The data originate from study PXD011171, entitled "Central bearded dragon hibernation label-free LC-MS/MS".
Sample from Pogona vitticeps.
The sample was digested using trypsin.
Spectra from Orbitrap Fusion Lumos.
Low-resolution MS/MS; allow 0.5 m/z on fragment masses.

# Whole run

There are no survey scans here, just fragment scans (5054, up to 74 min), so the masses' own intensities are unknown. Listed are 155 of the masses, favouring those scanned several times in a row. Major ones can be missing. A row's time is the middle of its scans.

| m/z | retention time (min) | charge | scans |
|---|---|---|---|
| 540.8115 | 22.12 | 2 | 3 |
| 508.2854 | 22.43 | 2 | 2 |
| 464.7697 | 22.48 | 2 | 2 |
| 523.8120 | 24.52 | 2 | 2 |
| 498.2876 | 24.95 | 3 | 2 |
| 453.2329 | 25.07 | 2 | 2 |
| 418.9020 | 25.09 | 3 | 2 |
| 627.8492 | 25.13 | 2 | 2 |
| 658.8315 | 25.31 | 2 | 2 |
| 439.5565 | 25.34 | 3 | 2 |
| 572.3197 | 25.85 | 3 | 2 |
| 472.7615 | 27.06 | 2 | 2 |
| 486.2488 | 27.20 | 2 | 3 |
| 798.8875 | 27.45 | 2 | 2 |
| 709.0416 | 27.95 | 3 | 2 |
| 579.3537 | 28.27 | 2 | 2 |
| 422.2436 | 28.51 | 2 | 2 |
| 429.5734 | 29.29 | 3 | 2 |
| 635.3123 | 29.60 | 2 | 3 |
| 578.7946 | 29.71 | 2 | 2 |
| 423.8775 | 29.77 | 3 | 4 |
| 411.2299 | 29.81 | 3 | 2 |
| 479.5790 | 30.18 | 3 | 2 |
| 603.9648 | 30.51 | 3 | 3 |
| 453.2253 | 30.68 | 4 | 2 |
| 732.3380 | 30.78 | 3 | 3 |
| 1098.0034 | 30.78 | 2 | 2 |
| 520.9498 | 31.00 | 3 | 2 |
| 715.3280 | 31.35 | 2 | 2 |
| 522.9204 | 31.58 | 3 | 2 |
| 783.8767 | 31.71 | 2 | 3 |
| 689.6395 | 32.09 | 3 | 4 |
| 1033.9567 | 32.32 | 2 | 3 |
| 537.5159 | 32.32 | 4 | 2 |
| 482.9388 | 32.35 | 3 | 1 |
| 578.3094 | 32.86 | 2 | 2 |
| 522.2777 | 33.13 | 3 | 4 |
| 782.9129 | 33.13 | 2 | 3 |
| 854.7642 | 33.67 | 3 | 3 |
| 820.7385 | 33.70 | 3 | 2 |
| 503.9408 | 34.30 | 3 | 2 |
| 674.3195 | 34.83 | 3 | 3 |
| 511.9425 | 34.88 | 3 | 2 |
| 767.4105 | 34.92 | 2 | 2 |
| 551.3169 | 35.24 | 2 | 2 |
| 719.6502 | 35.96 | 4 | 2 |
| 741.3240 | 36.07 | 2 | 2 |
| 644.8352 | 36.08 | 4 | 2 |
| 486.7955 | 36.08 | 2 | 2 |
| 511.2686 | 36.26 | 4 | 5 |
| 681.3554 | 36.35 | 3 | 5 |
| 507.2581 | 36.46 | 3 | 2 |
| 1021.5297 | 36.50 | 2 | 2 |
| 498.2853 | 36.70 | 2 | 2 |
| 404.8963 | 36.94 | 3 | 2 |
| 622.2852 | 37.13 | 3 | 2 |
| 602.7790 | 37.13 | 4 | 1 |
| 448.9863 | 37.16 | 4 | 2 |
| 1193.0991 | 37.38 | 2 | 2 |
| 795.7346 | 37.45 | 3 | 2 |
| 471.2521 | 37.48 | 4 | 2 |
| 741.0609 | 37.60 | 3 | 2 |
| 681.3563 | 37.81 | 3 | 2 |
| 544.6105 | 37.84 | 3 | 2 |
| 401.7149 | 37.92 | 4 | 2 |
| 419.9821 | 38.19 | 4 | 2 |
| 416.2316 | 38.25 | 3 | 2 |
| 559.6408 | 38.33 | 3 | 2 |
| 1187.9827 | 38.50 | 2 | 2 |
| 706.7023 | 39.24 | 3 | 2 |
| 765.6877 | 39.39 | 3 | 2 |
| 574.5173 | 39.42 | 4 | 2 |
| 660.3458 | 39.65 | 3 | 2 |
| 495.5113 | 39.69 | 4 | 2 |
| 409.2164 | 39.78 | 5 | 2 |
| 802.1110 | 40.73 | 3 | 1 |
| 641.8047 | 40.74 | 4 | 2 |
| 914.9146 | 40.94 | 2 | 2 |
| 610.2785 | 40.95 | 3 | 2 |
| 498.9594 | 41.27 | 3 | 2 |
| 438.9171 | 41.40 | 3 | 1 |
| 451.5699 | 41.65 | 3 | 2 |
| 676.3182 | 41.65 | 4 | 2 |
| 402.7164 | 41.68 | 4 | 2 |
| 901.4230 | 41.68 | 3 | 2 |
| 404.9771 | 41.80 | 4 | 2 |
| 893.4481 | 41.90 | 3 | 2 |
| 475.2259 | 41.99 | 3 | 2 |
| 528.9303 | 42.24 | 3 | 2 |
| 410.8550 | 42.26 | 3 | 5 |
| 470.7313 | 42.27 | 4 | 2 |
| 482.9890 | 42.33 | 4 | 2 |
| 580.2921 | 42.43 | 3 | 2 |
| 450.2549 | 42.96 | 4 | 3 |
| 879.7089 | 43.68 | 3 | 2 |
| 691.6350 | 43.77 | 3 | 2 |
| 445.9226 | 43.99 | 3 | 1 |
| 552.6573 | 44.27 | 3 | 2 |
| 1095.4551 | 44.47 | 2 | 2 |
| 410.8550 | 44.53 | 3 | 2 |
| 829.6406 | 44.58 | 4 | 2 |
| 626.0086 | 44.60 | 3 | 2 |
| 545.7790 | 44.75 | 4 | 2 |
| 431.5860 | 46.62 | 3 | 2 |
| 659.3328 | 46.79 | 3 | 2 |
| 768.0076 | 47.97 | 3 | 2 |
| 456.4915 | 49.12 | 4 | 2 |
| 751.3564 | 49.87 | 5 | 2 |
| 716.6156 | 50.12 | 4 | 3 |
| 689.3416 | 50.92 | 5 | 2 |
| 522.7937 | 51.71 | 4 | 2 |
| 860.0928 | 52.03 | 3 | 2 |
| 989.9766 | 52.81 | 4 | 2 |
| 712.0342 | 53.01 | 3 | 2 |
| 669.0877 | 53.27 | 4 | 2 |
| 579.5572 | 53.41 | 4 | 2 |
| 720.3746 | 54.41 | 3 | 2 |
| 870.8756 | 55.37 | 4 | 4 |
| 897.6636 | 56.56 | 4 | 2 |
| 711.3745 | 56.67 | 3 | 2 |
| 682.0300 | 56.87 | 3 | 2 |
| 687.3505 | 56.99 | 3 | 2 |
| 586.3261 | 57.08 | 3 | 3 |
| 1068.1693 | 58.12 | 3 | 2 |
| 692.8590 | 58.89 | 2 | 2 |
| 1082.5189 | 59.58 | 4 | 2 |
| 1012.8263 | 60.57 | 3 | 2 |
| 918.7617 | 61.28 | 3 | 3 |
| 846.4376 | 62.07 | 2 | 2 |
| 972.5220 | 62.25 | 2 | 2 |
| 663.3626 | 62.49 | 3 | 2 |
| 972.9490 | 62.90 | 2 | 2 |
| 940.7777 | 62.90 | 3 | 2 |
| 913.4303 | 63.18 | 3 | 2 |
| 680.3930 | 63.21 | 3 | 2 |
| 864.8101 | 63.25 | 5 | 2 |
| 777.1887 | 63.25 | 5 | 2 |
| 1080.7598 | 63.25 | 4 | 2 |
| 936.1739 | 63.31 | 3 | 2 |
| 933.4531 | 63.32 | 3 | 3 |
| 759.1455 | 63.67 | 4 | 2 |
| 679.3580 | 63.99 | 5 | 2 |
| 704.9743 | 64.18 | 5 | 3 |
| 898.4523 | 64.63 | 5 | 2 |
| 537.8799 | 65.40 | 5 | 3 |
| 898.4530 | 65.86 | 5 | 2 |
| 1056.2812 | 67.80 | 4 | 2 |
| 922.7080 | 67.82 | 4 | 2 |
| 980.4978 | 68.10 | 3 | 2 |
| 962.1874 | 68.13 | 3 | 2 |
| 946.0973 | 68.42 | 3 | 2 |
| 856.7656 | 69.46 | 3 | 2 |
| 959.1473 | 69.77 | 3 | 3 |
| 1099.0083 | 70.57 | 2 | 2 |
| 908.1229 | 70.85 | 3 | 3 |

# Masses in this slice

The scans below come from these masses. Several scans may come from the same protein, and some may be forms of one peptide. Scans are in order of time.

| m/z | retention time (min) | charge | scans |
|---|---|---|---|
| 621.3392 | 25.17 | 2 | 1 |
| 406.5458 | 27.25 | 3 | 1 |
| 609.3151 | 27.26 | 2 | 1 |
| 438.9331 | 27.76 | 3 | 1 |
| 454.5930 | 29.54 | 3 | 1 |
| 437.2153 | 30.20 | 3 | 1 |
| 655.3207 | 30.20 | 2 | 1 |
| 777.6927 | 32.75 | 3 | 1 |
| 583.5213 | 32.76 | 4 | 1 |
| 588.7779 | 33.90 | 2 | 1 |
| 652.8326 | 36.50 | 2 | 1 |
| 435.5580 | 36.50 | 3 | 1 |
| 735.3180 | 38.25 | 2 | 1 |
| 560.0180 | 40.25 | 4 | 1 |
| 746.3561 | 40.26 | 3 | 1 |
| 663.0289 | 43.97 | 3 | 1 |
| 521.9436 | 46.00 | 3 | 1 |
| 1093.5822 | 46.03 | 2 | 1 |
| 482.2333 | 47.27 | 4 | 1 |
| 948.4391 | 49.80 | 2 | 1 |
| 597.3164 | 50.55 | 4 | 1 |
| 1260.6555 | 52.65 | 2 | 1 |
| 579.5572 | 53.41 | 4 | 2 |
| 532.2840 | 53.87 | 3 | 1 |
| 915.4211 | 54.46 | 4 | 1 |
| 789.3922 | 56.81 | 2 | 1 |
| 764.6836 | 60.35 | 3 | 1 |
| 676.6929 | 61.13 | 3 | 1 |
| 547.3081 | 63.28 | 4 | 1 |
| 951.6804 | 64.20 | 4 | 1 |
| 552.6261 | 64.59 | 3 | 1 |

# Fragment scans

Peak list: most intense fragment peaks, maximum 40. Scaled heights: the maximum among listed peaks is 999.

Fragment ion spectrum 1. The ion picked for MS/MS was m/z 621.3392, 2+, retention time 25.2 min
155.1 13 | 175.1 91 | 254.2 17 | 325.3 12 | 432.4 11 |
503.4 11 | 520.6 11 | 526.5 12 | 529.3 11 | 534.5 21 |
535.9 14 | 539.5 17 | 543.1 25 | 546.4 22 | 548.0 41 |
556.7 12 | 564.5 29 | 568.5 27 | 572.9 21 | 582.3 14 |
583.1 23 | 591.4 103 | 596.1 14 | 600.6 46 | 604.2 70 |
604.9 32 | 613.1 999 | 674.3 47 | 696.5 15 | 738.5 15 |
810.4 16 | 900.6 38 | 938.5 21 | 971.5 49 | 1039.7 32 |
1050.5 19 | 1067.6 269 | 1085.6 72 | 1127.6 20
Fragment ions: y1 = 175.1, y4 = 546.4, y5 = 674.3, y10++ = 572.9, b2 = 155.1, b3 = 254.2, b4 = 325.3, b6 = 568.5, b7 = 696.5, b9 = 938.5, b10 = 1067.6, y7-NH3 = 900.6, y8-NH3 = 971.5, y10-NH3 = 1127.6, a10 = 1039.7
Proposed peptide: PGVASRKNQER
Assignment confidence: firm
From: Aspartate--tRNA ligase, cytoplasmic (DARS1, A0A6J0SJV2)

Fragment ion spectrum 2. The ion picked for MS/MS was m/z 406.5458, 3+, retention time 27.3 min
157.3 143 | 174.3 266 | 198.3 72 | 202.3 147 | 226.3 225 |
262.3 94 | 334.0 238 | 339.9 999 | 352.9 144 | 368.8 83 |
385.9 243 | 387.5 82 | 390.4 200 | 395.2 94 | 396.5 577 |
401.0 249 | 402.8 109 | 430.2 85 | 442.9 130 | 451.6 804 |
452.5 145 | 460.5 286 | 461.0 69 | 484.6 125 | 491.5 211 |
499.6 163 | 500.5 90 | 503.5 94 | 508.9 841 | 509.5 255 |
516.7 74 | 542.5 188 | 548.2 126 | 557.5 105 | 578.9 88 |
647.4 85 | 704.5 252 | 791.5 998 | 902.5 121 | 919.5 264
Fragment ions: y2 = 262.3, y3 = 390.4, y4 = 503.5, y6 = 647.4, y7 = 704.5, y7++ = 352.9, y8 = 791.5, y8++ = 396.5, y9 = 919.5, y9++ = 460.5, y10++ = 508.9, y10+++ = 339.9, y11+++ = 368.8, b2 = 202.3, y8-H2O++ = 387.5, y9-NH3 = 902.5, precursor-H2O+++ = 401.0
Proposed peptide: NSPQSGGSLKSR
Assignment confidence: firm
From: Zinc finger C2HC domain-containing protein 1A (ZC2HC1A, A0ABM5GBY0)

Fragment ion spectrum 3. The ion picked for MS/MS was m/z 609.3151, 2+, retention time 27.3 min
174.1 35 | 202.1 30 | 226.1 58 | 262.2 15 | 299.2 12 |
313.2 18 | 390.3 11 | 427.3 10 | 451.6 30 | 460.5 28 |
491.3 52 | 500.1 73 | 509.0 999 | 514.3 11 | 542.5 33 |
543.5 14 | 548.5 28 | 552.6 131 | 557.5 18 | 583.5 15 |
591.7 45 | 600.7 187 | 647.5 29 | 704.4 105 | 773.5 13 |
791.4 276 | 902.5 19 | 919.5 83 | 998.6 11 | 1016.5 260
Same neutral mass as scan 2, at another charge and at about the same time. Shared peaks include that scan's y2, y3, y6, y7, y8, y9, y9++ and y10++.
Fragment ions: y2 = 262.2, y3 = 390.3, y6 = 647.5, y7 = 704.4, y8 = 791.4, y9 = 919.5, y9++ = 460.5, y10 = 1016.5, y10++ = 509.0, y11++ = 552.6, b2 = 202.1, b3 = 299.2, y10-H2O = 998.6, a2 = 174.1, precursor-H2O++ = 600.7
Proposed peptide: NSPQSGGSLKSR
Assignment confidence: firm
From: Zinc finger C2HC domain-containing protein 1A (ZC2HC1A, A0ABM5GBY0)

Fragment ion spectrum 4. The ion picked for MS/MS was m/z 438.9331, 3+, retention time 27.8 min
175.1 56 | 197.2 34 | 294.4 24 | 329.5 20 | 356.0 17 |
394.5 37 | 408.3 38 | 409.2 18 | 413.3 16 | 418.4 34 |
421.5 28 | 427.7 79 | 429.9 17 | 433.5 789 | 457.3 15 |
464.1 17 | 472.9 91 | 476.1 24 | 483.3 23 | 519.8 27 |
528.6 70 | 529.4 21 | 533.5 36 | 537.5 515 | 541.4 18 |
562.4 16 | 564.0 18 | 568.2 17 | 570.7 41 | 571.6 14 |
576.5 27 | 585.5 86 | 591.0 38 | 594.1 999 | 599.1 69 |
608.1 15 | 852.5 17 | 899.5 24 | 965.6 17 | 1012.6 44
Fragment ions: y1 = 175.1, y10++ = 472.9, y11++ = 537.5, y12++ = 594.1
Proposed peptide: KLKAIVAGSTGNR
Assignment confidence: tentative
From: Cadherin-23 (CDH23, A0ABM5G112), if the peptide is right

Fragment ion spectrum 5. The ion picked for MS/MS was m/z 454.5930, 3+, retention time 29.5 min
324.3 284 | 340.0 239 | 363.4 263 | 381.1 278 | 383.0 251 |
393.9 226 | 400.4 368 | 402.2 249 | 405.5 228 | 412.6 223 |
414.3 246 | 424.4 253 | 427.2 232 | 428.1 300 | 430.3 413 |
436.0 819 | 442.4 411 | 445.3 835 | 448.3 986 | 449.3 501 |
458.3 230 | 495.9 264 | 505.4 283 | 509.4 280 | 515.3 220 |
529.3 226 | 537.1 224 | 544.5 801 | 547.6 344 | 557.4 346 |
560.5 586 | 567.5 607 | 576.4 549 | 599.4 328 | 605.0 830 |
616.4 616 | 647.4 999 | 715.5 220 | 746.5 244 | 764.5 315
Fragment ions: y4 = 505.4, y5 = 576.4, y6 = 647.4, y6++ = 324.3, y7 = 746.5, y8++ = 424.4, b5 = 515.3, b6 = 616.4, b7 = 715.5, b8++ = 393.9
Proposed peptide: TKEGVTVAAEKTK
Assignment confidence: firm
From: Beta-synuclein (SNCB, A0ABM5FKZ3)

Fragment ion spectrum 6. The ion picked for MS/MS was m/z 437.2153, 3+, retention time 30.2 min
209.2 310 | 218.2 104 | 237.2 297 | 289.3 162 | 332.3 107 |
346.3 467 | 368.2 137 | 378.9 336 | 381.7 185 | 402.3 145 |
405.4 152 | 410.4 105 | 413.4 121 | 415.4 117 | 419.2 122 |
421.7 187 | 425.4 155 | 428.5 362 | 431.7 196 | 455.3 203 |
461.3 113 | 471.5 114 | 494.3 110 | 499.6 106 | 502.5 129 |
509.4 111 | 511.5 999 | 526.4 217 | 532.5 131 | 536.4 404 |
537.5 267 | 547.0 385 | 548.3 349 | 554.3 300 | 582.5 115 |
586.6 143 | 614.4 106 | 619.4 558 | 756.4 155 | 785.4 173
Fragment ions: y2 = 218.2, y3 = 289.3, y5 = 461.3, y6 = 548.3, y7 = 619.4, y8 = 756.4, y8++ = 378.9, y9++ = 428.5, b2 = 237.2, b3 = 368.2, b4 = 455.3, b5 = 554.3, b6++ = 346.3, b7++ = 381.7, b8++ = 425.4, b10++ = 511.5, b11++ = 547.0, b12++ = 582.5, b10-H2O++ = 502.5, a2 = 209.2
Proposed peptide: HVMSVHASGDAAK
Assignment confidence: firm
From: Band 4.1-like protein 3 isoform X1 (EPB41L3, A0A6J0TT08)

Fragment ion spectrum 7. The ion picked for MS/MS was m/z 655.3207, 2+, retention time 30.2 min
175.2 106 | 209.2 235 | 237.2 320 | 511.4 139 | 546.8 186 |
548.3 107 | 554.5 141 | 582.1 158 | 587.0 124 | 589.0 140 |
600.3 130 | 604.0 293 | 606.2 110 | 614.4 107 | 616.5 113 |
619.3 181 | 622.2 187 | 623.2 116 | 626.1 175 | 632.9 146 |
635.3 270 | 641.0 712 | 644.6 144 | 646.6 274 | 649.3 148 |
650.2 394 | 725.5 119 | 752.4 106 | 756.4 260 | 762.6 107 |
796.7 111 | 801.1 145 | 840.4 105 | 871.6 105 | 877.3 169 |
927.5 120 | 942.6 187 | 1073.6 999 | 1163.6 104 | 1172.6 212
The same neutral mass as scan 6, at another charge and at about the same time. Shared peaks include scan 6's b2, b10++, b11++, y6, y7 and y8.
Fragment ions: y6 = 548.3, y7 = 619.3, y8 = 756.4, y10 = 942.6, y11 = 1073.6, y12 = 1172.6, y12++ = 587.0, b2 = 237.2, b7 = 762.6, b10++ = 511.4, b11++ = 546.8, b12 = 1163.6, a2 = 209.2, precursor-H2O++ = 646.6
Proposed peptide: HVMSVHASGDAAK
Assignment confidence: firm
From: Band 4.1-like protein 3 isoform X1 (EPB41L3, A0A6J0TT08)

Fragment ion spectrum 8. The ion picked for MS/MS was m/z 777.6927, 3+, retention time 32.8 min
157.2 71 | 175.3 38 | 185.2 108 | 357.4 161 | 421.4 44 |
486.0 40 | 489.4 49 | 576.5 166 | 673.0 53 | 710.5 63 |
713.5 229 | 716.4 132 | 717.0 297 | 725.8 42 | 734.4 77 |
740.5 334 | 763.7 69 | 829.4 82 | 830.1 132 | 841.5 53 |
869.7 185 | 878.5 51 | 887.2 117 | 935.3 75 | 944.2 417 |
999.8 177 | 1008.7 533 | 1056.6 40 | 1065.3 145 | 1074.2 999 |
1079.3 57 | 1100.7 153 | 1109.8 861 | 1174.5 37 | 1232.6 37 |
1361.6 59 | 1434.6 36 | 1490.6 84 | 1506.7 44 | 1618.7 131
Fragment ions: y1 = 175.3, y4 = 489.4, y5 = 576.5, y6 = 713.5, y6++ = 357.4, y7 = 841.5, y7++ = 421.4, y8++ = 486.0, y14++ = 829.4, y15++ = 887.2, y16++ = 944.2, y17++ = 1008.7, y18++ = 1074.2, y18+++ = 716.4, y19++ = 1109.8, y19+++ = 740.5, b2 = 185.2, b11 = 1232.6, b12 = 1361.6, b13 = 1490.6, b14 = 1618.7, b19++ = 1079.3, y17-H2O++ = 999.8, y19-H2O++ = 1100.7, b15-H2O++ = 869.7, y18-H2O++ or y18-NH3++ = 1065.3
Proposed peptide: IAMENDDGRTEEEKHSSVQR
Assignment confidence: firm
From: Ataxin-2-like protein (ATXN2L, A0A6J0TIW2)

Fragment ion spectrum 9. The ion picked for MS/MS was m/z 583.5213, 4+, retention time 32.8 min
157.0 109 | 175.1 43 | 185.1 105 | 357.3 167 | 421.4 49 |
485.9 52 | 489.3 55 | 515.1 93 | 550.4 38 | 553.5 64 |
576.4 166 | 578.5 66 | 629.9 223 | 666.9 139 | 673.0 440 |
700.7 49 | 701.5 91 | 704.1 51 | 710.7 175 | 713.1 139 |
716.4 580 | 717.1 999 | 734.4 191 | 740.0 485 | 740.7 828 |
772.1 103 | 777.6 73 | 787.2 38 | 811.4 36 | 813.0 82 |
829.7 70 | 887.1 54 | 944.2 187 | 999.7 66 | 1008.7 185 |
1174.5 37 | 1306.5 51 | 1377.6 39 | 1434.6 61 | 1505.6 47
The same neutral mass as scan 8, at another charge and at about the same time. The peaks in common include scan 8's y7++, y8++, y14++, y15++, y16++, y17++, y18+++ and y19+++.
Fragment ions: y1 = 175.1, y4 = 489.3, y5 = 576.4, y6 = 713.1, y6++ = 357.3, y7++ = 421.4, y8++ = 485.9, y9++ = 550.4, y13++ = 772.1, y13+++ = 515.1, y14++ = 829.7, y14+++ = 553.5, y15++ = 887.1, y16++ = 944.2, y16+++ = 629.9, y17++ = 1008.7, y18+++ = 716.4, y19+++ = 740.0, b2 = 185.1, y17-H2O++ = 999.7, y17-H2O+++ = 666.9, a2 or y1-H2O = 157.0, y18-H2O+++ or y18-NH3+++ = 710.7
Proposed peptide: IAMENDDGRTEEEKHSSVQR
Assignment confidence: firm
From: Ataxin-2-like protein (ATXN2L, A0A6J0TIW2)

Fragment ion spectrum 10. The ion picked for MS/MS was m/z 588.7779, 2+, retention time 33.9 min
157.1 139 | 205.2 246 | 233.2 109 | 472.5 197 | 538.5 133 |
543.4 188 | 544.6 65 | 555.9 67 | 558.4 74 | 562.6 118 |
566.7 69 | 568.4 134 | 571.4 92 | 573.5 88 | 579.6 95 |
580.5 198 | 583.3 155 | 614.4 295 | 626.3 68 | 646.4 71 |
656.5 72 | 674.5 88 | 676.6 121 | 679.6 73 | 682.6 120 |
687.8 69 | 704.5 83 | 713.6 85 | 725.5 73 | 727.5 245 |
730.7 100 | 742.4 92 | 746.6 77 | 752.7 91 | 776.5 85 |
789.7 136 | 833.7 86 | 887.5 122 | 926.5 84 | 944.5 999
Fragment ions: y5 = 543.4, y6 = 614.4, y7 = 727.5, y8 = 887.5, y9 = 944.5, y10++ = 538.5, b2 = 233.2, a2 = 205.2, y9-H2O or b9-NH3 = 926.5, y5 13C = 544.6
Proposed peptide: TMGC[+57.0215]LAATHSK
Assignment confidence: firm
From: 4-aminobutyrate aminotransferase, mitochondrial (ABAT, A0ABM5F077)

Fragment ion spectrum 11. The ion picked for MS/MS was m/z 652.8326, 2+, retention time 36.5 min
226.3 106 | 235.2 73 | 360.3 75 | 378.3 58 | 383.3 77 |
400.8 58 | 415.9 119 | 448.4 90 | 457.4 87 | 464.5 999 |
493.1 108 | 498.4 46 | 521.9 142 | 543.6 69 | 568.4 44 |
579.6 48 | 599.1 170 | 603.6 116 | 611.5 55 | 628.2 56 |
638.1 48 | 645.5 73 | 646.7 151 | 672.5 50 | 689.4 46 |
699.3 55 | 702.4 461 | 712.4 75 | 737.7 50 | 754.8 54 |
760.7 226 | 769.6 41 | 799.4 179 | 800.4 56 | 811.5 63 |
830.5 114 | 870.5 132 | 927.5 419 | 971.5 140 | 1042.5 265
Fragment ions: y6 = 645.5, y7 = 702.4, y9 = 927.5, y9++ = 464.5, y10 = 1042.5, y10++ = 521.9, b3 = 378.3, b7-H2O = 699.3, a2 = 235.2, a7 = 689.4, y8++ or b8++ = 415.9, y11++ or b5 = 603.6, y8 or b8 = 830.5
Proposed peptide: VYDPKGGLDNAR
Assignment confidence: firm
From: Glutamine synthetase (GLUL, A0A6J0TCX9)

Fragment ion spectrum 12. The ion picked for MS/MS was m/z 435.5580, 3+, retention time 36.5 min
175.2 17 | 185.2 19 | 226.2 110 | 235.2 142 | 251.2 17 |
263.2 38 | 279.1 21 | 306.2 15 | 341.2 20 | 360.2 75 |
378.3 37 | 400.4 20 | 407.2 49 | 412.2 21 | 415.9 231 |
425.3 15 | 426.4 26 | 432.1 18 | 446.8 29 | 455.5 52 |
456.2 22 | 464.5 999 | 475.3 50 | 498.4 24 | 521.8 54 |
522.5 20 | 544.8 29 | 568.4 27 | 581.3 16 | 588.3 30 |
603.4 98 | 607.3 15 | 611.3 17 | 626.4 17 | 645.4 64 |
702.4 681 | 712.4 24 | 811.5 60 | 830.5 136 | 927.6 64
Same neutral mass as scan 11, in a different charge state and at about the same time. Shared peaks include that scan's b3, y6, y7, y9 and y9++.
Fragment ions: y1 = 175.2, y5 = 588.3, y6 = 645.4, y7 = 702.4, y9 = 927.6, y9++ = 464.5, b2 = 263.2, b3 = 378.3, y9-H2O++ = 455.5, a2 = 235.2, y8++ or b8++ = 415.9, b5 or y11++ = 603.4, y8 or b8 = 830.5
Proposed peptide: VYDPKGGLDNAR
Assignment confidence: firm
From: Glutamine synthetase (GLUL, A0A6J0TCX9)

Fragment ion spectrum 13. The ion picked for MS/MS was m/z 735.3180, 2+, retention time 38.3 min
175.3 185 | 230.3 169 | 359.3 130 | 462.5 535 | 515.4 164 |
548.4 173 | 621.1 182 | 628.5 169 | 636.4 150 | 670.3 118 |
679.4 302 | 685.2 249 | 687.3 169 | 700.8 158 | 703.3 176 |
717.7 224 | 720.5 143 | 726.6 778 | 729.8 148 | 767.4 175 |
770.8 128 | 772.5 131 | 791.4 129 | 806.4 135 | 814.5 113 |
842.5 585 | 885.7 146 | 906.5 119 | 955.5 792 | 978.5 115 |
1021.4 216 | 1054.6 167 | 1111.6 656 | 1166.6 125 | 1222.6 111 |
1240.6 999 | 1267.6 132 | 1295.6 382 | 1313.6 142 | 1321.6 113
Fragment ions: y1 = 175.3, y6 = 636.4, y7 = 767.4, y8++ = 462.5, b7 = 703.3, b10 = 978.5, b12 = 1166.6, b13 = 1295.6, y8-NH3 = 906.5, y9-NH3 = 1021.4, y13-NH3 = 1321.6, a13 = 1267.6, precursor-H2O++ = 726.6
Proposed peptide: MGSGVDRMGSGMER
Assignment confidence: good
From: Heterogeneous nuclear ribonucleoprotein M isoform X2 (HNRNPM, A0A6J0SJE8)

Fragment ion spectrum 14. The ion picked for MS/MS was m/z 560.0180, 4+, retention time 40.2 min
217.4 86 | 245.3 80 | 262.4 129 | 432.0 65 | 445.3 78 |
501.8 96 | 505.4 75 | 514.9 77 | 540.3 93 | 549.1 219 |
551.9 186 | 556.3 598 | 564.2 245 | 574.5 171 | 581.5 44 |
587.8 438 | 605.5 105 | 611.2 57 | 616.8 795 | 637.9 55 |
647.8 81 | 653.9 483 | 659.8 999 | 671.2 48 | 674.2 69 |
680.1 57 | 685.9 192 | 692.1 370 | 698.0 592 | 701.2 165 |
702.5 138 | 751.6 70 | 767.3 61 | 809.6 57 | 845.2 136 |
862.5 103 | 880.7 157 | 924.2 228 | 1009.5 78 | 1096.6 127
Fragment ions: y4 = 445.3, y5 = 574.5, y6 = 702.5, y7 = 862.5, y7++ = 432.0, y8 = 1009.5, y8++ = 505.4, y9 = 1096.6, y10++ = 605.5, y11++ = 674.2, y12+++ = 501.8, y13++ = 809.6, y14++ = 845.2, y15++ = 880.7, y16++ = 924.2, b2 = 262.4, b9++ = 514.9, y9++ or b5 = 549.1
Proposed peptide: FNESAADRHISFC[+57.0215]KEQAAR
Assignment confidence: firm
From: Zinc finger C2HC domain-containing protein 1A (ZC2HC1A, A0ABM5GBY0)

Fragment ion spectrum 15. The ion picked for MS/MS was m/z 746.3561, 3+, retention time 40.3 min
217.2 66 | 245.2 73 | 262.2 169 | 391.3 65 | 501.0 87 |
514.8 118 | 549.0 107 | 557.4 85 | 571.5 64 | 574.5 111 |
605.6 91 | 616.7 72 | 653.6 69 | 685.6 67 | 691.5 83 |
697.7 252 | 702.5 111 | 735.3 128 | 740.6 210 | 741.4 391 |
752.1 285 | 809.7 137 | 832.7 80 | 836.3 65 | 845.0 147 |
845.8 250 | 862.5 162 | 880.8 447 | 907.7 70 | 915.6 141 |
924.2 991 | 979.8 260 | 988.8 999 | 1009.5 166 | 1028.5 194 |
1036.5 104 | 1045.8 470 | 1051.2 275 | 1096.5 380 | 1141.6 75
The same neutral mass as scan 14, in a different charge state and at about the same time. Recurring here: scan 14's y7, y8, y9, y10++, y13++, y14++, y15++ and y16++.
Fragment ions: y5 = 574.5, y6 = 702.5, y7 = 862.5, y8 = 1009.5, y9 = 1096.5, y9++ = 549.0, y10++ = 605.6, y12++ = 752.1, y13++ = 809.7, y14++ = 845.0, y15++ = 880.8, y16++ = 924.2, y16+++ = 616.7, y17++ = 988.8, y18++ = 1045.8, y18+++ = 697.7, b2 = 262.2, b3 = 391.3, b7 = 735.3, b9 = 1028.5, b9++ = 514.8, b10 = 1141.6, b10++ = 571.5, b14++ = 832.7, y5-NH3 = 557.4, y6-NH3 = 685.6, b2-NH3 = 245.2, precursor-H2O+++ = 740.6
Proposed peptide: FNESAADRHISFC[+57.0215]KEQAAR
Assignment confidence: firm
From: Zinc finger C2HC domain-containing protein 1A (ZC2HC1A, A0ABM5GBY0)

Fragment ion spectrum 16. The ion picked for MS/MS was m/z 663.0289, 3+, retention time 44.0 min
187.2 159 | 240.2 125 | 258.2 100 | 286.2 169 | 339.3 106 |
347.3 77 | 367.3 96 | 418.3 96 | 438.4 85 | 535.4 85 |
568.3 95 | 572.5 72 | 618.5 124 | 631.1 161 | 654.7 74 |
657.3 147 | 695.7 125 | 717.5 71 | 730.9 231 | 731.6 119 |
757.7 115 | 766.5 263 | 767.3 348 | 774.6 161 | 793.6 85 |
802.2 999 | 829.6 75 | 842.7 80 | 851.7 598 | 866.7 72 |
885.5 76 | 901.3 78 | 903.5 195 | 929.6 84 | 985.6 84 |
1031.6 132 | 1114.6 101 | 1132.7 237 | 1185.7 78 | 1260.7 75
Fragment ions: y3 = 347.3, y4 = 418.3, y6 = 618.5, y7 = 717.5, y8 = 774.6, y9 = 903.5, y10 = 1031.6, y11 = 1132.7, y12 = 1260.7, y12++ = 631.1, y13++ = 695.7, y14++ = 730.9, y15++ = 766.5, y16++ = 802.2, y16+++ = 535.4, y17++ = 851.7, y17+++ = 568.3, y18++ = 901.3, y19++ = 929.6, b2 = 187.2, b3 = 286.2, y9-H2O = 885.5, y15-H2O++ = 757.7, y17-H2O++ = 842.7, b4-H2O = 367.3, b5-H2O = 438.4, a3 or y2-H2O = 258.2, precursor-H2O+++ = 657.3
Proposed peptide: EGVVAAAEKTKEGVTVAAEK
Assignment confidence: firm
From: Beta-synuclein (SNCB, A0ABM5FKZ3)

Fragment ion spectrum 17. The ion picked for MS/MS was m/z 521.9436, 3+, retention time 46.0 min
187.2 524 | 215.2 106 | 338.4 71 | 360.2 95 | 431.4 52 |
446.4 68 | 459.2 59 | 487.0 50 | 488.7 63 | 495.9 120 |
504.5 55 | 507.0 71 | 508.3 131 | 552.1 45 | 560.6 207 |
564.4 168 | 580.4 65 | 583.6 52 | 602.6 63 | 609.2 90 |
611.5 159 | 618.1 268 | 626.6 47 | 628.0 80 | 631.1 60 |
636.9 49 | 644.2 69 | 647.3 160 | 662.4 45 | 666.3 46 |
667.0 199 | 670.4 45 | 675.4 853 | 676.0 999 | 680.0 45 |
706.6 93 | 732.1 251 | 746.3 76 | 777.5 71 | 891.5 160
Fragment ions: y3 = 431.4, y5 = 706.6, y6 = 777.5, y7 = 891.5, y7++ = 446.4, y8++ = 495.9, y9++ = 560.6, y10++ = 618.1, y11++ = 675.4, y12++ = 732.1, b2 = 215.2, a2 = 187.2, y10-H2O++ or y10-NH3++ = 609.2
Proposed peptide: TLDDEVNAFKQRK
Assignment confidence: firm
From: Septin (SEPTIN6, A0ABM5EW90)

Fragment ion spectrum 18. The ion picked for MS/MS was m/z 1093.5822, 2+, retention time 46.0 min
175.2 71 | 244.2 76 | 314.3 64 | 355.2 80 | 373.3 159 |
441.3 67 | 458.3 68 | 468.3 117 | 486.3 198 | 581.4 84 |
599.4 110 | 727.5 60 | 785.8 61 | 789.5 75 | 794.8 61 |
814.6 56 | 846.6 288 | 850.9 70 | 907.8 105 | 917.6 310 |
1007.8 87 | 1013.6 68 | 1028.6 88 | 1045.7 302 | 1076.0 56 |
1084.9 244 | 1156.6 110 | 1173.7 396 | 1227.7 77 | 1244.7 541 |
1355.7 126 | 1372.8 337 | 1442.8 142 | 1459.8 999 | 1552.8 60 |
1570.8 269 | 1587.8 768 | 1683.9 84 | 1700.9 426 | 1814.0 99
Fragment ions: y1 = 175.2, y7 = 789.5, y8 = 846.6, y9 = 917.6, y10 = 1045.7, y11 = 1173.7, y12 = 1244.7, y13 = 1372.8, y14 = 1459.8, y15 = 1587.8, y15++ = 794.8, y16 = 1700.9, y16++ = 850.9, y17 = 1814.0, y17++ = 907.8, y19++ = 1007.8, b3 = 244.2, b4 = 373.3, b5 = 486.3, b6 = 599.4, b7 = 727.5, b8 = 814.6, b10 = 1013.6, y10-NH3 = 1028.6, y11-NH3 = 1156.6, y12-NH3 = 1227.7, y13-NH3 = 1355.7, y14-NH3 = 1442.8, y15-NH3 = 1570.8, y16-NH3 = 1683.9, b4-H2O = 355.2, b5-H2O = 468.3, b6-H2O = 581.4, a5 = 458.3, precursor-H2O++ = 1084.9
Proposed peptide: TAAELLQSQAQQAGGSQTLKR
Assignment confidence: firm
From: Septin (SEPTIN6, A0ABM5EW90)

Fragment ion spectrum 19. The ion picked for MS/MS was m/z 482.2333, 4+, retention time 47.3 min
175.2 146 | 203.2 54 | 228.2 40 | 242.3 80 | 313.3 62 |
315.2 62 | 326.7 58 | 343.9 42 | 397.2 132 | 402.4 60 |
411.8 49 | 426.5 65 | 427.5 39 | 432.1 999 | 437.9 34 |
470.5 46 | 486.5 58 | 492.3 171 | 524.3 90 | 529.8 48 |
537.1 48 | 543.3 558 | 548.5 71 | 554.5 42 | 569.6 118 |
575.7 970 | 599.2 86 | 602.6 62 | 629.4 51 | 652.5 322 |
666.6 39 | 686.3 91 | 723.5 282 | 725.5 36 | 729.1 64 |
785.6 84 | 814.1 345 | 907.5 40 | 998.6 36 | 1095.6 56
Fragment ions: y1 = 175.2, y4 = 492.3, y5 = 629.4, y6 = 686.3, y6++ = 343.9, y10++ = 529.8, y13++ = 729.1, y13+++ = 486.5, y14++ = 785.6, y14+++ = 524.3, y15++ = 814.1, y15+++ = 543.3, y16+++ = 575.7, b2 = 203.2, b5 = 470.5, y16-H2O+++ = 569.6, b6 or y17+++ = 599.2
Proposed peptide: MAPGLERLPSGMGHGMER
Assignment confidence: firm
From: Heterogeneous nuclear ribonucleoprotein M isoform X2 (HNRNPM, A0A6J0SJE8)

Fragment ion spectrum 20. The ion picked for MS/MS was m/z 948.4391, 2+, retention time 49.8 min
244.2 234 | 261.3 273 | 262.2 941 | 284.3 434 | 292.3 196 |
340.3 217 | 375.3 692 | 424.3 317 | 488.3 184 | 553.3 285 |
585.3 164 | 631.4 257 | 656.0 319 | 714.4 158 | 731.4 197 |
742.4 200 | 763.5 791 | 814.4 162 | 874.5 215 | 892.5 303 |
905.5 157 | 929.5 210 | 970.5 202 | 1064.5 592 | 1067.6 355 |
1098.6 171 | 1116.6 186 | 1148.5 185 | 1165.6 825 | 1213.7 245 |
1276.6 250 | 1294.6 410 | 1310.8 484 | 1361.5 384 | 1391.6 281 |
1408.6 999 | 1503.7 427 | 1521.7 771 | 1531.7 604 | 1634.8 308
Fragment ions: y2 = 261.3, y3 = 424.3, y4 = 553.3, y6 = 763.5, y7 = 892.5, y9 = 1064.5, y10 = 1165.6, y11 = 1294.6, y12 = 1408.6, y13 = 1521.7, y14 = 1634.8, b2 = 262.2, b3 = 375.3, b4 = 488.3, b6 = 731.4, y7-H2O = 874.5, y10-NH3 = 1148.5, y11-H2O = 1276.6, y12-NH3 = 1391.6, b5-NH3 = 585.3, b6-NH3 = 714.4, b7-H2O = 814.4, b10-NH3 = 1116.6, b11-NH3 = 1213.7, y2-NH3 or b2-H2O = 244.2
Proposed peptide: TC[+57.0215]ILNETGDEPIEYKN
Assignment confidence: firm
From: Glutamine synthetase (GLUL, A0A6J0TCX9)

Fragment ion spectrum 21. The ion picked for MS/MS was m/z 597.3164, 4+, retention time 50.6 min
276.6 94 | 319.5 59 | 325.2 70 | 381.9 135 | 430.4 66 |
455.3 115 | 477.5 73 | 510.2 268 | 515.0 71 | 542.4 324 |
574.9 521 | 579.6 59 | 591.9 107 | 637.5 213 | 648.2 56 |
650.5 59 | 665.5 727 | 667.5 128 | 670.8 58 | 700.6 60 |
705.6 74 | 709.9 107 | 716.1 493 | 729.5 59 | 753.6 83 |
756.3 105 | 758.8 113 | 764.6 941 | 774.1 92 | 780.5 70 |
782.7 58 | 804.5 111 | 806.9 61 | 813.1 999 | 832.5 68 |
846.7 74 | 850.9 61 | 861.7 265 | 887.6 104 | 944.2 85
Fragment ions: y4 = 510.2, y12++ = 667.5, y13++ = 716.1, y14++ = 764.6, y15++ = 813.1, y15+++ = 542.4, y16++ = 861.7, y16+++ = 574.9, b4 = 455.3, b5++ = 276.6, b6 = 665.5, b7++ = 381.9, b8++ = 430.4, b3-NH3 = 325.2, a6 = 637.5
Proposed peptide: ARNLPLPPPPPPRGGDLMGYDR
Assignment confidence: good
From: Heterogeneous nuclear ribonucleoprotein K (HNRNPK, A0A6J0VAE7)

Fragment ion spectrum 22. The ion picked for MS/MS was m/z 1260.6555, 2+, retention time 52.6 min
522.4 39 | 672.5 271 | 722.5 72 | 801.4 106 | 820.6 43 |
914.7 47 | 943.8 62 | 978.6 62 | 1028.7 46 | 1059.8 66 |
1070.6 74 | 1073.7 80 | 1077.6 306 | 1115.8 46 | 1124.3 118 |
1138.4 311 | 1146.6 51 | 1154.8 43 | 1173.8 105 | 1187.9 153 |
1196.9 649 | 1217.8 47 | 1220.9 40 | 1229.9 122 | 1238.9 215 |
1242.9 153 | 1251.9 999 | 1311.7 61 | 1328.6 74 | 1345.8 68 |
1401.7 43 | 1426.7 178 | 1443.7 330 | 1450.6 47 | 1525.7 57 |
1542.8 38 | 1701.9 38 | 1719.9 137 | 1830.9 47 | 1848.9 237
Fragment ions: y4 = 522.4, y8 = 820.6, y10 = 978.6, y11 = 1077.6, y14 = 1450.6, y16 = 1719.9, y17 = 1848.9, y21++ = 1154.8, b6 = 672.5, b7 = 801.4, b8 = 914.7, b9 = 1070.6, b11 = 1328.6, b12 = 1443.7, b12++ = 722.5, b13 = 1542.8, b20++ = 1073.7, b21++ = 1138.4, b22++ = 1187.9, y16-H2O = 1701.9, y17-H2O = 1830.9, b11-NH3 = 1311.7, b12-NH3 = 1426.7, b13-NH3 = 1525.7, precursor-H2O++ = 1251.9
Proposed peptide: IVSRTDELREEDVGTGAGLFEVK
Assignment confidence: firm
From: T-complex protein 1 subunit gamma (CCT3, A0ABM5F486)

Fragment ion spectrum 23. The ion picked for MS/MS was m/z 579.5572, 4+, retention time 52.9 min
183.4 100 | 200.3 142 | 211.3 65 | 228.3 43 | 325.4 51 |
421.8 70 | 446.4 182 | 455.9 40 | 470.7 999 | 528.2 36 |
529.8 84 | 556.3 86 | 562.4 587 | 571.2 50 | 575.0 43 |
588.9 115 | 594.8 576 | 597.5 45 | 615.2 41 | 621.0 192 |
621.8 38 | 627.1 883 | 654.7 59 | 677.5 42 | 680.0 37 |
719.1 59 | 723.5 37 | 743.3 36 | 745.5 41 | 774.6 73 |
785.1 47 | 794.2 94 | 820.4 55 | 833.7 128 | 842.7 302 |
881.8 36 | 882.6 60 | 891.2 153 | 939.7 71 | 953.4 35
Fragment ions: y3 = 446.4, y7++ = 455.9, y13++ = 745.5, y14++ = 794.2, y14+++ = 529.8, y15++ = 842.7, y15+++ = 562.4, y16++ = 891.2, y16+++ = 594.8, y17++ = 939.7, y17+++ = 627.1, b2 = 228.3, b3 = 325.4, b11++ = 588.9, y15-H2O++ = 833.7, a2 = 200.3, y15-H2O+++ or y15-NH3+++ = 556.3
Proposed peptide: NLPLPPPPPPRGGDLMGYDRR
Assignment confidence: firm
From: Heterogeneous nuclear ribonucleoprotein K (HNRNPK, A0A6J0VAE7)

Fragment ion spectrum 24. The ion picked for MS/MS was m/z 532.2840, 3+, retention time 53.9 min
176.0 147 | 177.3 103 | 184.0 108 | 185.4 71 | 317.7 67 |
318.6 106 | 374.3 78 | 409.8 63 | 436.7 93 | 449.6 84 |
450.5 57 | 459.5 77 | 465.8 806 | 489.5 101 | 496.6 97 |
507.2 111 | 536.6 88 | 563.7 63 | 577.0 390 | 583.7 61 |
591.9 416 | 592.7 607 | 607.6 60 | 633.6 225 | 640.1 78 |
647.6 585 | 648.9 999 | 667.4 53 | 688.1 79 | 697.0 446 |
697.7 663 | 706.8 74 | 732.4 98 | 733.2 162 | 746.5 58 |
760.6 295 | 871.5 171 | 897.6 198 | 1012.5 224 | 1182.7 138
Fragment ions: y4 = 489.5, y6 = 647.6, y7 = 760.6, y8 = 897.6, y8++ = 449.6, y9 = 1012.5, y9++ = 507.2, y10++ = 563.7, y11 = 1182.7, y11++ = 591.9, y13++ = 697.0, y14++ = 732.4, y13-H2O++ = 688.1, b2-H2O = 185.4
Proposed peptide: MAPLGIDHLASSINR
Assignment confidence: firm
From: Heterogeneous nuclear ribonucleoprotein M isoform X2 (HNRNPM, A0A6J0SJE8)

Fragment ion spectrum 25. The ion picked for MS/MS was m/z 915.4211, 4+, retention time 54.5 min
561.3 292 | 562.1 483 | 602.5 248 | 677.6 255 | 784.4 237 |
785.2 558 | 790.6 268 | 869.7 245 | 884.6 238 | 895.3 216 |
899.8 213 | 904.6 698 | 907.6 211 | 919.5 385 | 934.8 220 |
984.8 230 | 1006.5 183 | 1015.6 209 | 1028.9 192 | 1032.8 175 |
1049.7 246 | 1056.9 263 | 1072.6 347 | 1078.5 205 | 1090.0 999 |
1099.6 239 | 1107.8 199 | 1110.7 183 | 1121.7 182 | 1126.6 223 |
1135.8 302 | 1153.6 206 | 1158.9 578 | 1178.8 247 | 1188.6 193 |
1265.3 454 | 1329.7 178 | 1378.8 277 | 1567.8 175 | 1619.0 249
Fragment ions: y5 = 602.5, y13 = 1567.8, y18++ = 1056.9, y20++ = 1135.8, y23++ = 1265.3, y24++ = 1329.7, y25+++ = 919.5, b7 = 677.6, b8 = 790.6, b9 = 904.6, b23++ = 1158.9, y9-H2O = 1110.7
Proposed peptide: SRAGSAFLNPEGDSGTEADNDPQLTFYTDPSRSR
Assignment confidence: good
From: Astrotactin-1 isoform X1 (ASTN1, A0ABM5G9I3)

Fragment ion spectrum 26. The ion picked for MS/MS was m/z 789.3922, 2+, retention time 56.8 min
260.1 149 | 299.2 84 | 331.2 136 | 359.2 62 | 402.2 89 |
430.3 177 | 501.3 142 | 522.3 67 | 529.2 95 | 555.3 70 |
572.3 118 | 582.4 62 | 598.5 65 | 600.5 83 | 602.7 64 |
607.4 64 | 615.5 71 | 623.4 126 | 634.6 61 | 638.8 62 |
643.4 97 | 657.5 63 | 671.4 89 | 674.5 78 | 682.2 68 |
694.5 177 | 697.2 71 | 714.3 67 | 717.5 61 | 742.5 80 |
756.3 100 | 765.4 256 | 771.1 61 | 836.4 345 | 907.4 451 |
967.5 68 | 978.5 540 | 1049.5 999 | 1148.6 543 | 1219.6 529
Fragment ions: y4 = 522.3, y5 = 623.4, y6 = 694.5, y7 = 765.4, y8 = 836.4, y9 = 907.4, y10 = 978.5, y11 = 1049.5, y12 = 1148.6, y13 = 1219.6, b3 = 260.1, b4 = 359.2, b5 = 430.3, b6 = 529.2, b7 = 600.5, b8 = 671.4, b9 = 742.5, b7-H2O = 582.4, a4 = 331.2, a5 = 402.2, a6 = 501.3, a7 = 572.3, a8 = 643.4, a9 = 714.3
Proposed peptide: MGAVAVAAAAAATSMER
Assignment confidence: firm
From: Heterogeneous nuclear ribonucleoprotein M isoform X2 (HNRNPM, A0A6J0SJE8)

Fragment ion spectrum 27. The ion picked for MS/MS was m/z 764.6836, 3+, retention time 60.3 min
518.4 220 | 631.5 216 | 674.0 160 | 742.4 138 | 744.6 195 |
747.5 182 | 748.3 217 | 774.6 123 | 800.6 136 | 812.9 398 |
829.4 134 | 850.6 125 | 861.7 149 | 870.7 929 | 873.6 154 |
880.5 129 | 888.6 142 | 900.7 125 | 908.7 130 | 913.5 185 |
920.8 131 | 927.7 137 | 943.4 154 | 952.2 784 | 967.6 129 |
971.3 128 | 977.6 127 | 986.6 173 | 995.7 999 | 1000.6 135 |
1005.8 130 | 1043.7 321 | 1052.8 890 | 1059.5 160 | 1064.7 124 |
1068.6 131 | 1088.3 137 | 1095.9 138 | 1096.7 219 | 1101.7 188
Fragment ions: y5 = 518.4, y6 = 631.5, y7 = 744.6, y8 = 873.6, y12++ = 674.0, y13++ = 747.5, y14++ = 812.9, y15++ = 870.7, y16++ = 952.2, y18++ = 1052.8, y18-H2O++ = 1043.7, b18-H2O++ or y17-H2O++ = 986.6, y17++ or b18++ = 995.7, b9-H2O or b19++ = 1059.5
Proposed peptide: TSNSYDMFMRGEEILSGAQR
Assignment confidence: firm
From: Aspartate--tRNA ligase, cytoplasmic (DARS1, A0A6J0SJV2)

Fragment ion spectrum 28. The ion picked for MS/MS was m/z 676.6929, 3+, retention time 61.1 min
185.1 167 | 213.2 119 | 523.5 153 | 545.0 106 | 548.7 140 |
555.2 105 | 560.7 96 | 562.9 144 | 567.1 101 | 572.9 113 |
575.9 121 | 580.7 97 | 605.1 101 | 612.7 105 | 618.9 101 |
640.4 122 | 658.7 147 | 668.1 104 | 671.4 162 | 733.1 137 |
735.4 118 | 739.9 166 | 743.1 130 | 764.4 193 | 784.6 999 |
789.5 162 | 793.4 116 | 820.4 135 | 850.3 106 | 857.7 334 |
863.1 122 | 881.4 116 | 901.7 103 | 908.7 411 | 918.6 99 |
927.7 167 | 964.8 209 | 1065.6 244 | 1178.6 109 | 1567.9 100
Fragment ions: y7 = 764.4, y10 = 1065.6, y11 = 1178.6, y12++ = 671.4, y14+++ = 523.5, y15++ = 857.7, y16++ = 908.7, b2 = 213.2, b17++ = 927.7, b17-H2O++ = 918.6, a2 = 185.1, y14++ or b14++ = 784.6, y14 or b14 = 1567.9
Proposed peptide: VLTFPEYITSLSESGTKR
Assignment confidence: firm
From: Astrotactin-1 isoform X1 (ASTN1, A0ABM5G9I3)

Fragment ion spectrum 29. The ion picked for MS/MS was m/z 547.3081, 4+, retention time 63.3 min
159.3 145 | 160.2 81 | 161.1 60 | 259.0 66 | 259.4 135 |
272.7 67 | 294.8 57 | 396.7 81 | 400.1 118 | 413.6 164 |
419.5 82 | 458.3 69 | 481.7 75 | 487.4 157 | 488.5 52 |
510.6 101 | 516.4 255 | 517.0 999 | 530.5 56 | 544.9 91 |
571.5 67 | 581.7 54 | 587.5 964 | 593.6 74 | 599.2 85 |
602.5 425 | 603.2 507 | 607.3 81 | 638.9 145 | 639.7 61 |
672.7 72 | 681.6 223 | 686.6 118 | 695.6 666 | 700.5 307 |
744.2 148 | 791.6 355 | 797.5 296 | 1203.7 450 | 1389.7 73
Fragment ions: y3 = 419.5, y4 = 516.4, y4++ = 259.0, y5 = 587.5, y6 = 700.5, y7 = 797.5, b7 = 791.6, b10++ = 544.9, b11 = 1203.7, b11++ = 602.5, b12 = 1389.7, b12++ = 695.6, b13++ = 744.2, b11-H2O++ = 593.6, b12-H2O++ = 686.6, immonium W = 159.3
Proposed peptide: AIHKLDIPSLDWPIAPFPR
Assignment confidence: firm
From: 4-aminobutyrate aminotransferase, mitochondrial (ABAT, A0ABM5F077)

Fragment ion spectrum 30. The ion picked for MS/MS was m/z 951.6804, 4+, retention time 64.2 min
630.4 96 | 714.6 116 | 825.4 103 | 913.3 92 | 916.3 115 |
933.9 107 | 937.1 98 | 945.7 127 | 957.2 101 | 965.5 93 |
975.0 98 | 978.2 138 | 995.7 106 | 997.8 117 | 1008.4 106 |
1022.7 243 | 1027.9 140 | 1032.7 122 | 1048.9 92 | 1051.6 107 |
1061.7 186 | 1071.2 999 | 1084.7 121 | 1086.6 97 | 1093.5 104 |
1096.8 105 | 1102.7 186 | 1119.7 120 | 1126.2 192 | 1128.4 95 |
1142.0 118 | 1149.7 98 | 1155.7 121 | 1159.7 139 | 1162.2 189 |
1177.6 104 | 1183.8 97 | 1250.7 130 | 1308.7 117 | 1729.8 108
Fragment ions: y6 = 630.4, y9 = 995.7, y20++ = 1126.2, y21++ = 1183.8, b8 = 916.3, b10 = 1177.6, b20++ = 1159.7
Proposed peptide: SVTKEELETC[+57.0215]M[+15.9949]IN[+0.9840]QPPGC[+57.0215]PEYTILSFMGGFHGR selected as M+1
Assignment confidence: tentative
Next best: SVTKEELETC[+57.0215]M[+15.9949]INQ[+0.9840]PPGC[+57.0215]PEYTILSFMGGFHGR selected as M+1 - speculative; SVTKEELETC[+57.0215]M[+15.9949]INQPPGC[+57.0215]PEYTILSFMGGFHGR selected as M+2 - speculative
The extra dalton could be deamidation or an isotope peak.
From: 4-aminobutyrate aminotransferase, mitochondrial (ABAT, A0ABM5F077), if the peptide is right

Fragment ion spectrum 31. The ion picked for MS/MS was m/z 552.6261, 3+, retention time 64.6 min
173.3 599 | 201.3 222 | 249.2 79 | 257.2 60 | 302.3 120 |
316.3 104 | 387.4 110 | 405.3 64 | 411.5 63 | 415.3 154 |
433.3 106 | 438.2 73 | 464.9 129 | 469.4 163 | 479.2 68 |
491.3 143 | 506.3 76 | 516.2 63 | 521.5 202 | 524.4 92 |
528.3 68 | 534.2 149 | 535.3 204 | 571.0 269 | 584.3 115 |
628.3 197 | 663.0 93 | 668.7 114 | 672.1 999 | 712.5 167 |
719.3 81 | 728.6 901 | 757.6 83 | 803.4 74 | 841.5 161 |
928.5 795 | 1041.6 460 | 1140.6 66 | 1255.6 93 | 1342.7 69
Fragment ions: y3 = 469.4, y4 = 584.3, y5 = 712.5, y6 = 841.5, y7 = 928.5, y7++ = 464.9, y8 = 1041.6, y8++ = 521.5, y9 = 1140.6, y9++ = 571.0, y10 = 1255.6, y10++ = 628.3, y11 = 1342.7, y11++ = 672.1, y12++ = 728.6, b5 = 516.2, y11-H2O++ = 663.0, a2 = 173.3, b2 or b4++ = 201.3
Proposed peptide: SLISDVISEKDFFR
Assignment confidence: firm
From: Alpha-2-macroglobulin-like (LOC110091340, A0ABM5FGL5)

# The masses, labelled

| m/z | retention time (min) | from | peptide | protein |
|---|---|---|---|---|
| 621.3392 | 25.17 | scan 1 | PGVASRKNQER | DARS1 |
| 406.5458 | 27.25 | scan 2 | NSPQSGGSLKSR | ZC2HC1A |
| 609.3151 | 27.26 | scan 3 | NSPQSGGSLKSR | ZC2HC1A |
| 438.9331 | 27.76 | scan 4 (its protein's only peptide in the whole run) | KLKAIVAGSTGNR (only a guess) | CDH23, if the peptide is right (rests on one peptide) |
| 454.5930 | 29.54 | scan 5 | TKEGVTVAAEKTK | SNCB |
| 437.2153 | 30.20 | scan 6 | HVMSVHASGDAAK | EPB41L3 |
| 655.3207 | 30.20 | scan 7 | HVMSVHASGDAAK | EPB41L3 |
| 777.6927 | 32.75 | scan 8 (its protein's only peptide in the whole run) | IAMENDDGRTEEEKHSSVQR | ATXN2L (rests on one peptide) |
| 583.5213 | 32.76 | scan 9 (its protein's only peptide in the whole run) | IAMENDDGRTEEEKHSSVQR | ATXN2L (rests on one peptide) |
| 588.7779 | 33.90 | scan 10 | TMGC[+57.0215]LAATHSK | ABAT |
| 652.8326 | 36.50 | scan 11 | VYDPKGGLDNAR | GLUL |
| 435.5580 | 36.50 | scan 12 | VYDPKGGLDNAR | GLUL |
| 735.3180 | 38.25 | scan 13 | MGSGVDRMGSGMER | HNRNPM |
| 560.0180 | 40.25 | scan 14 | FNESAADRHISFC[+57.0215]KEQAAR | ZC2HC1A |
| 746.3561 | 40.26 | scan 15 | FNESAADRHISFC[+57.0215]KEQAAR | ZC2HC1A |
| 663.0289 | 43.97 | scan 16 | EGVVAAAEKTKEGVTVAAEK | SNCB |
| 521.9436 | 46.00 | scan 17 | TLDDEVNAFKQRK | SEPTIN6 |
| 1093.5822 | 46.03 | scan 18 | TAAELLQSQAQQAGGSQTLKR | SEPTIN6 |
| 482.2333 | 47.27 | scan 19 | MAPGLERLPSGMGHGMER | HNRNPM |
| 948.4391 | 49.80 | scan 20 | TC[+57.0215]ILNETGDEPIEYKN | GLUL |
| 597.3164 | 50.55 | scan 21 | ARNLPLPPPPPPRGGDLMGYDR | HNRNPK |
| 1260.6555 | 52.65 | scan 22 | IVSRTDELREEDVGTGAGLFEVK | CCT3 |
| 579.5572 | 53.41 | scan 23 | NLPLPPPPPPRGGDLMGYDRR | HNRNPK |
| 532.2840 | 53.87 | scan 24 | MAPLGIDHLASSINR | HNRNPM |
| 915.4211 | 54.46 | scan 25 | SRAGSAFLNPEGDSGTEADNDPQLTFYTDPSRSR | ASTN1 |
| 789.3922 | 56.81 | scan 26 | MGAVAVAAAAAATSMER | HNRNPM |
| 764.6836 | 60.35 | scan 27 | TSNSYDMFMRGEEILSGAQR | DARS1 |
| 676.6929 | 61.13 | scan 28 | VLTFPEYITSLSESGTKR | ASTN1 |
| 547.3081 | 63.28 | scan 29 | AIHKLDIPSLDWPIAPFPR | ABAT |
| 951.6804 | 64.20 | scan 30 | SVTKEELETC[+57.0215]M[+15.9949]IN[+0.9840]QPPGC[+57.0215]PEYTILSFMGGFHGR selected as M+1 (only a guess) | ABAT, if the peptide is right |
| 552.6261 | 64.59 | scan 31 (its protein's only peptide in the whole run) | SLISDVISEKDFFR | Alpha-2-macroglobulin-like (A0ABM5FGL5) (rests on one peptide) |

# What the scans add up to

- Scans 1 and 27: 2 peptides of Aspartate--tRNA ligase, cytoplasmic (DARS1, A0A6J0SJV2). These scans cover residues 2-12 and 414-433 of its 503 residues.
- Scans 2, 3, 14 and 15: 2 peptides of Zinc finger C2HC domain-containing protein 1A (ZC2HC1A, A0ABM5GBY0). These scans cover residues 129-147 and 223-234 of its 322 residues.
- Scans 5 and 16: 2 peptides of Beta-synuclein (SNCB, A0ABM5FKZ3). These scans cover residues 13-34 of its 133 residues.
- Scans 10 and 29: 2 peptides of 4-aminobutyrate aminotransferase, mitochondrial (ABAT, A0ABM5F077). These scans cover residues 221-250 of its 500 residues. Scan 30 may belong here too.
- Scans 11, 12 and 20: 2 peptides of Glutamine synthetase (GLUL, A0A6J0TCX9). These scans cover residues 287-298 and 358-373 of its 373 residues.
- Scans 13, 19, 24 and 26: 4 peptides of Heterogeneous nuclear ribonucleoprotein M isoform X2 (HNRNPM, A0A6J0SJE8). These scans cover residues 435-452, 467-495 and 599-615 of its 755 residues.
- Scans 17 and 18: 2 peptides of Septin (SEPTIN6, A0ABM5EW90). These scans cover residues 388-421 of its 434 residues.
- Scans 21 and 23: 2 peptides of Heterogeneous nuclear ribonucleoprotein K (HNRNPK, A0A6J0VAE7). These scans cover residues 275-297 of its 426 residues.
- Scans 25 and 28: 2 peptides of Astrotactin-1 isoform X1 (ASTN1, A0ABM5G9I3). These scans cover residues 361-394 and 932-949 of its 1318 residues.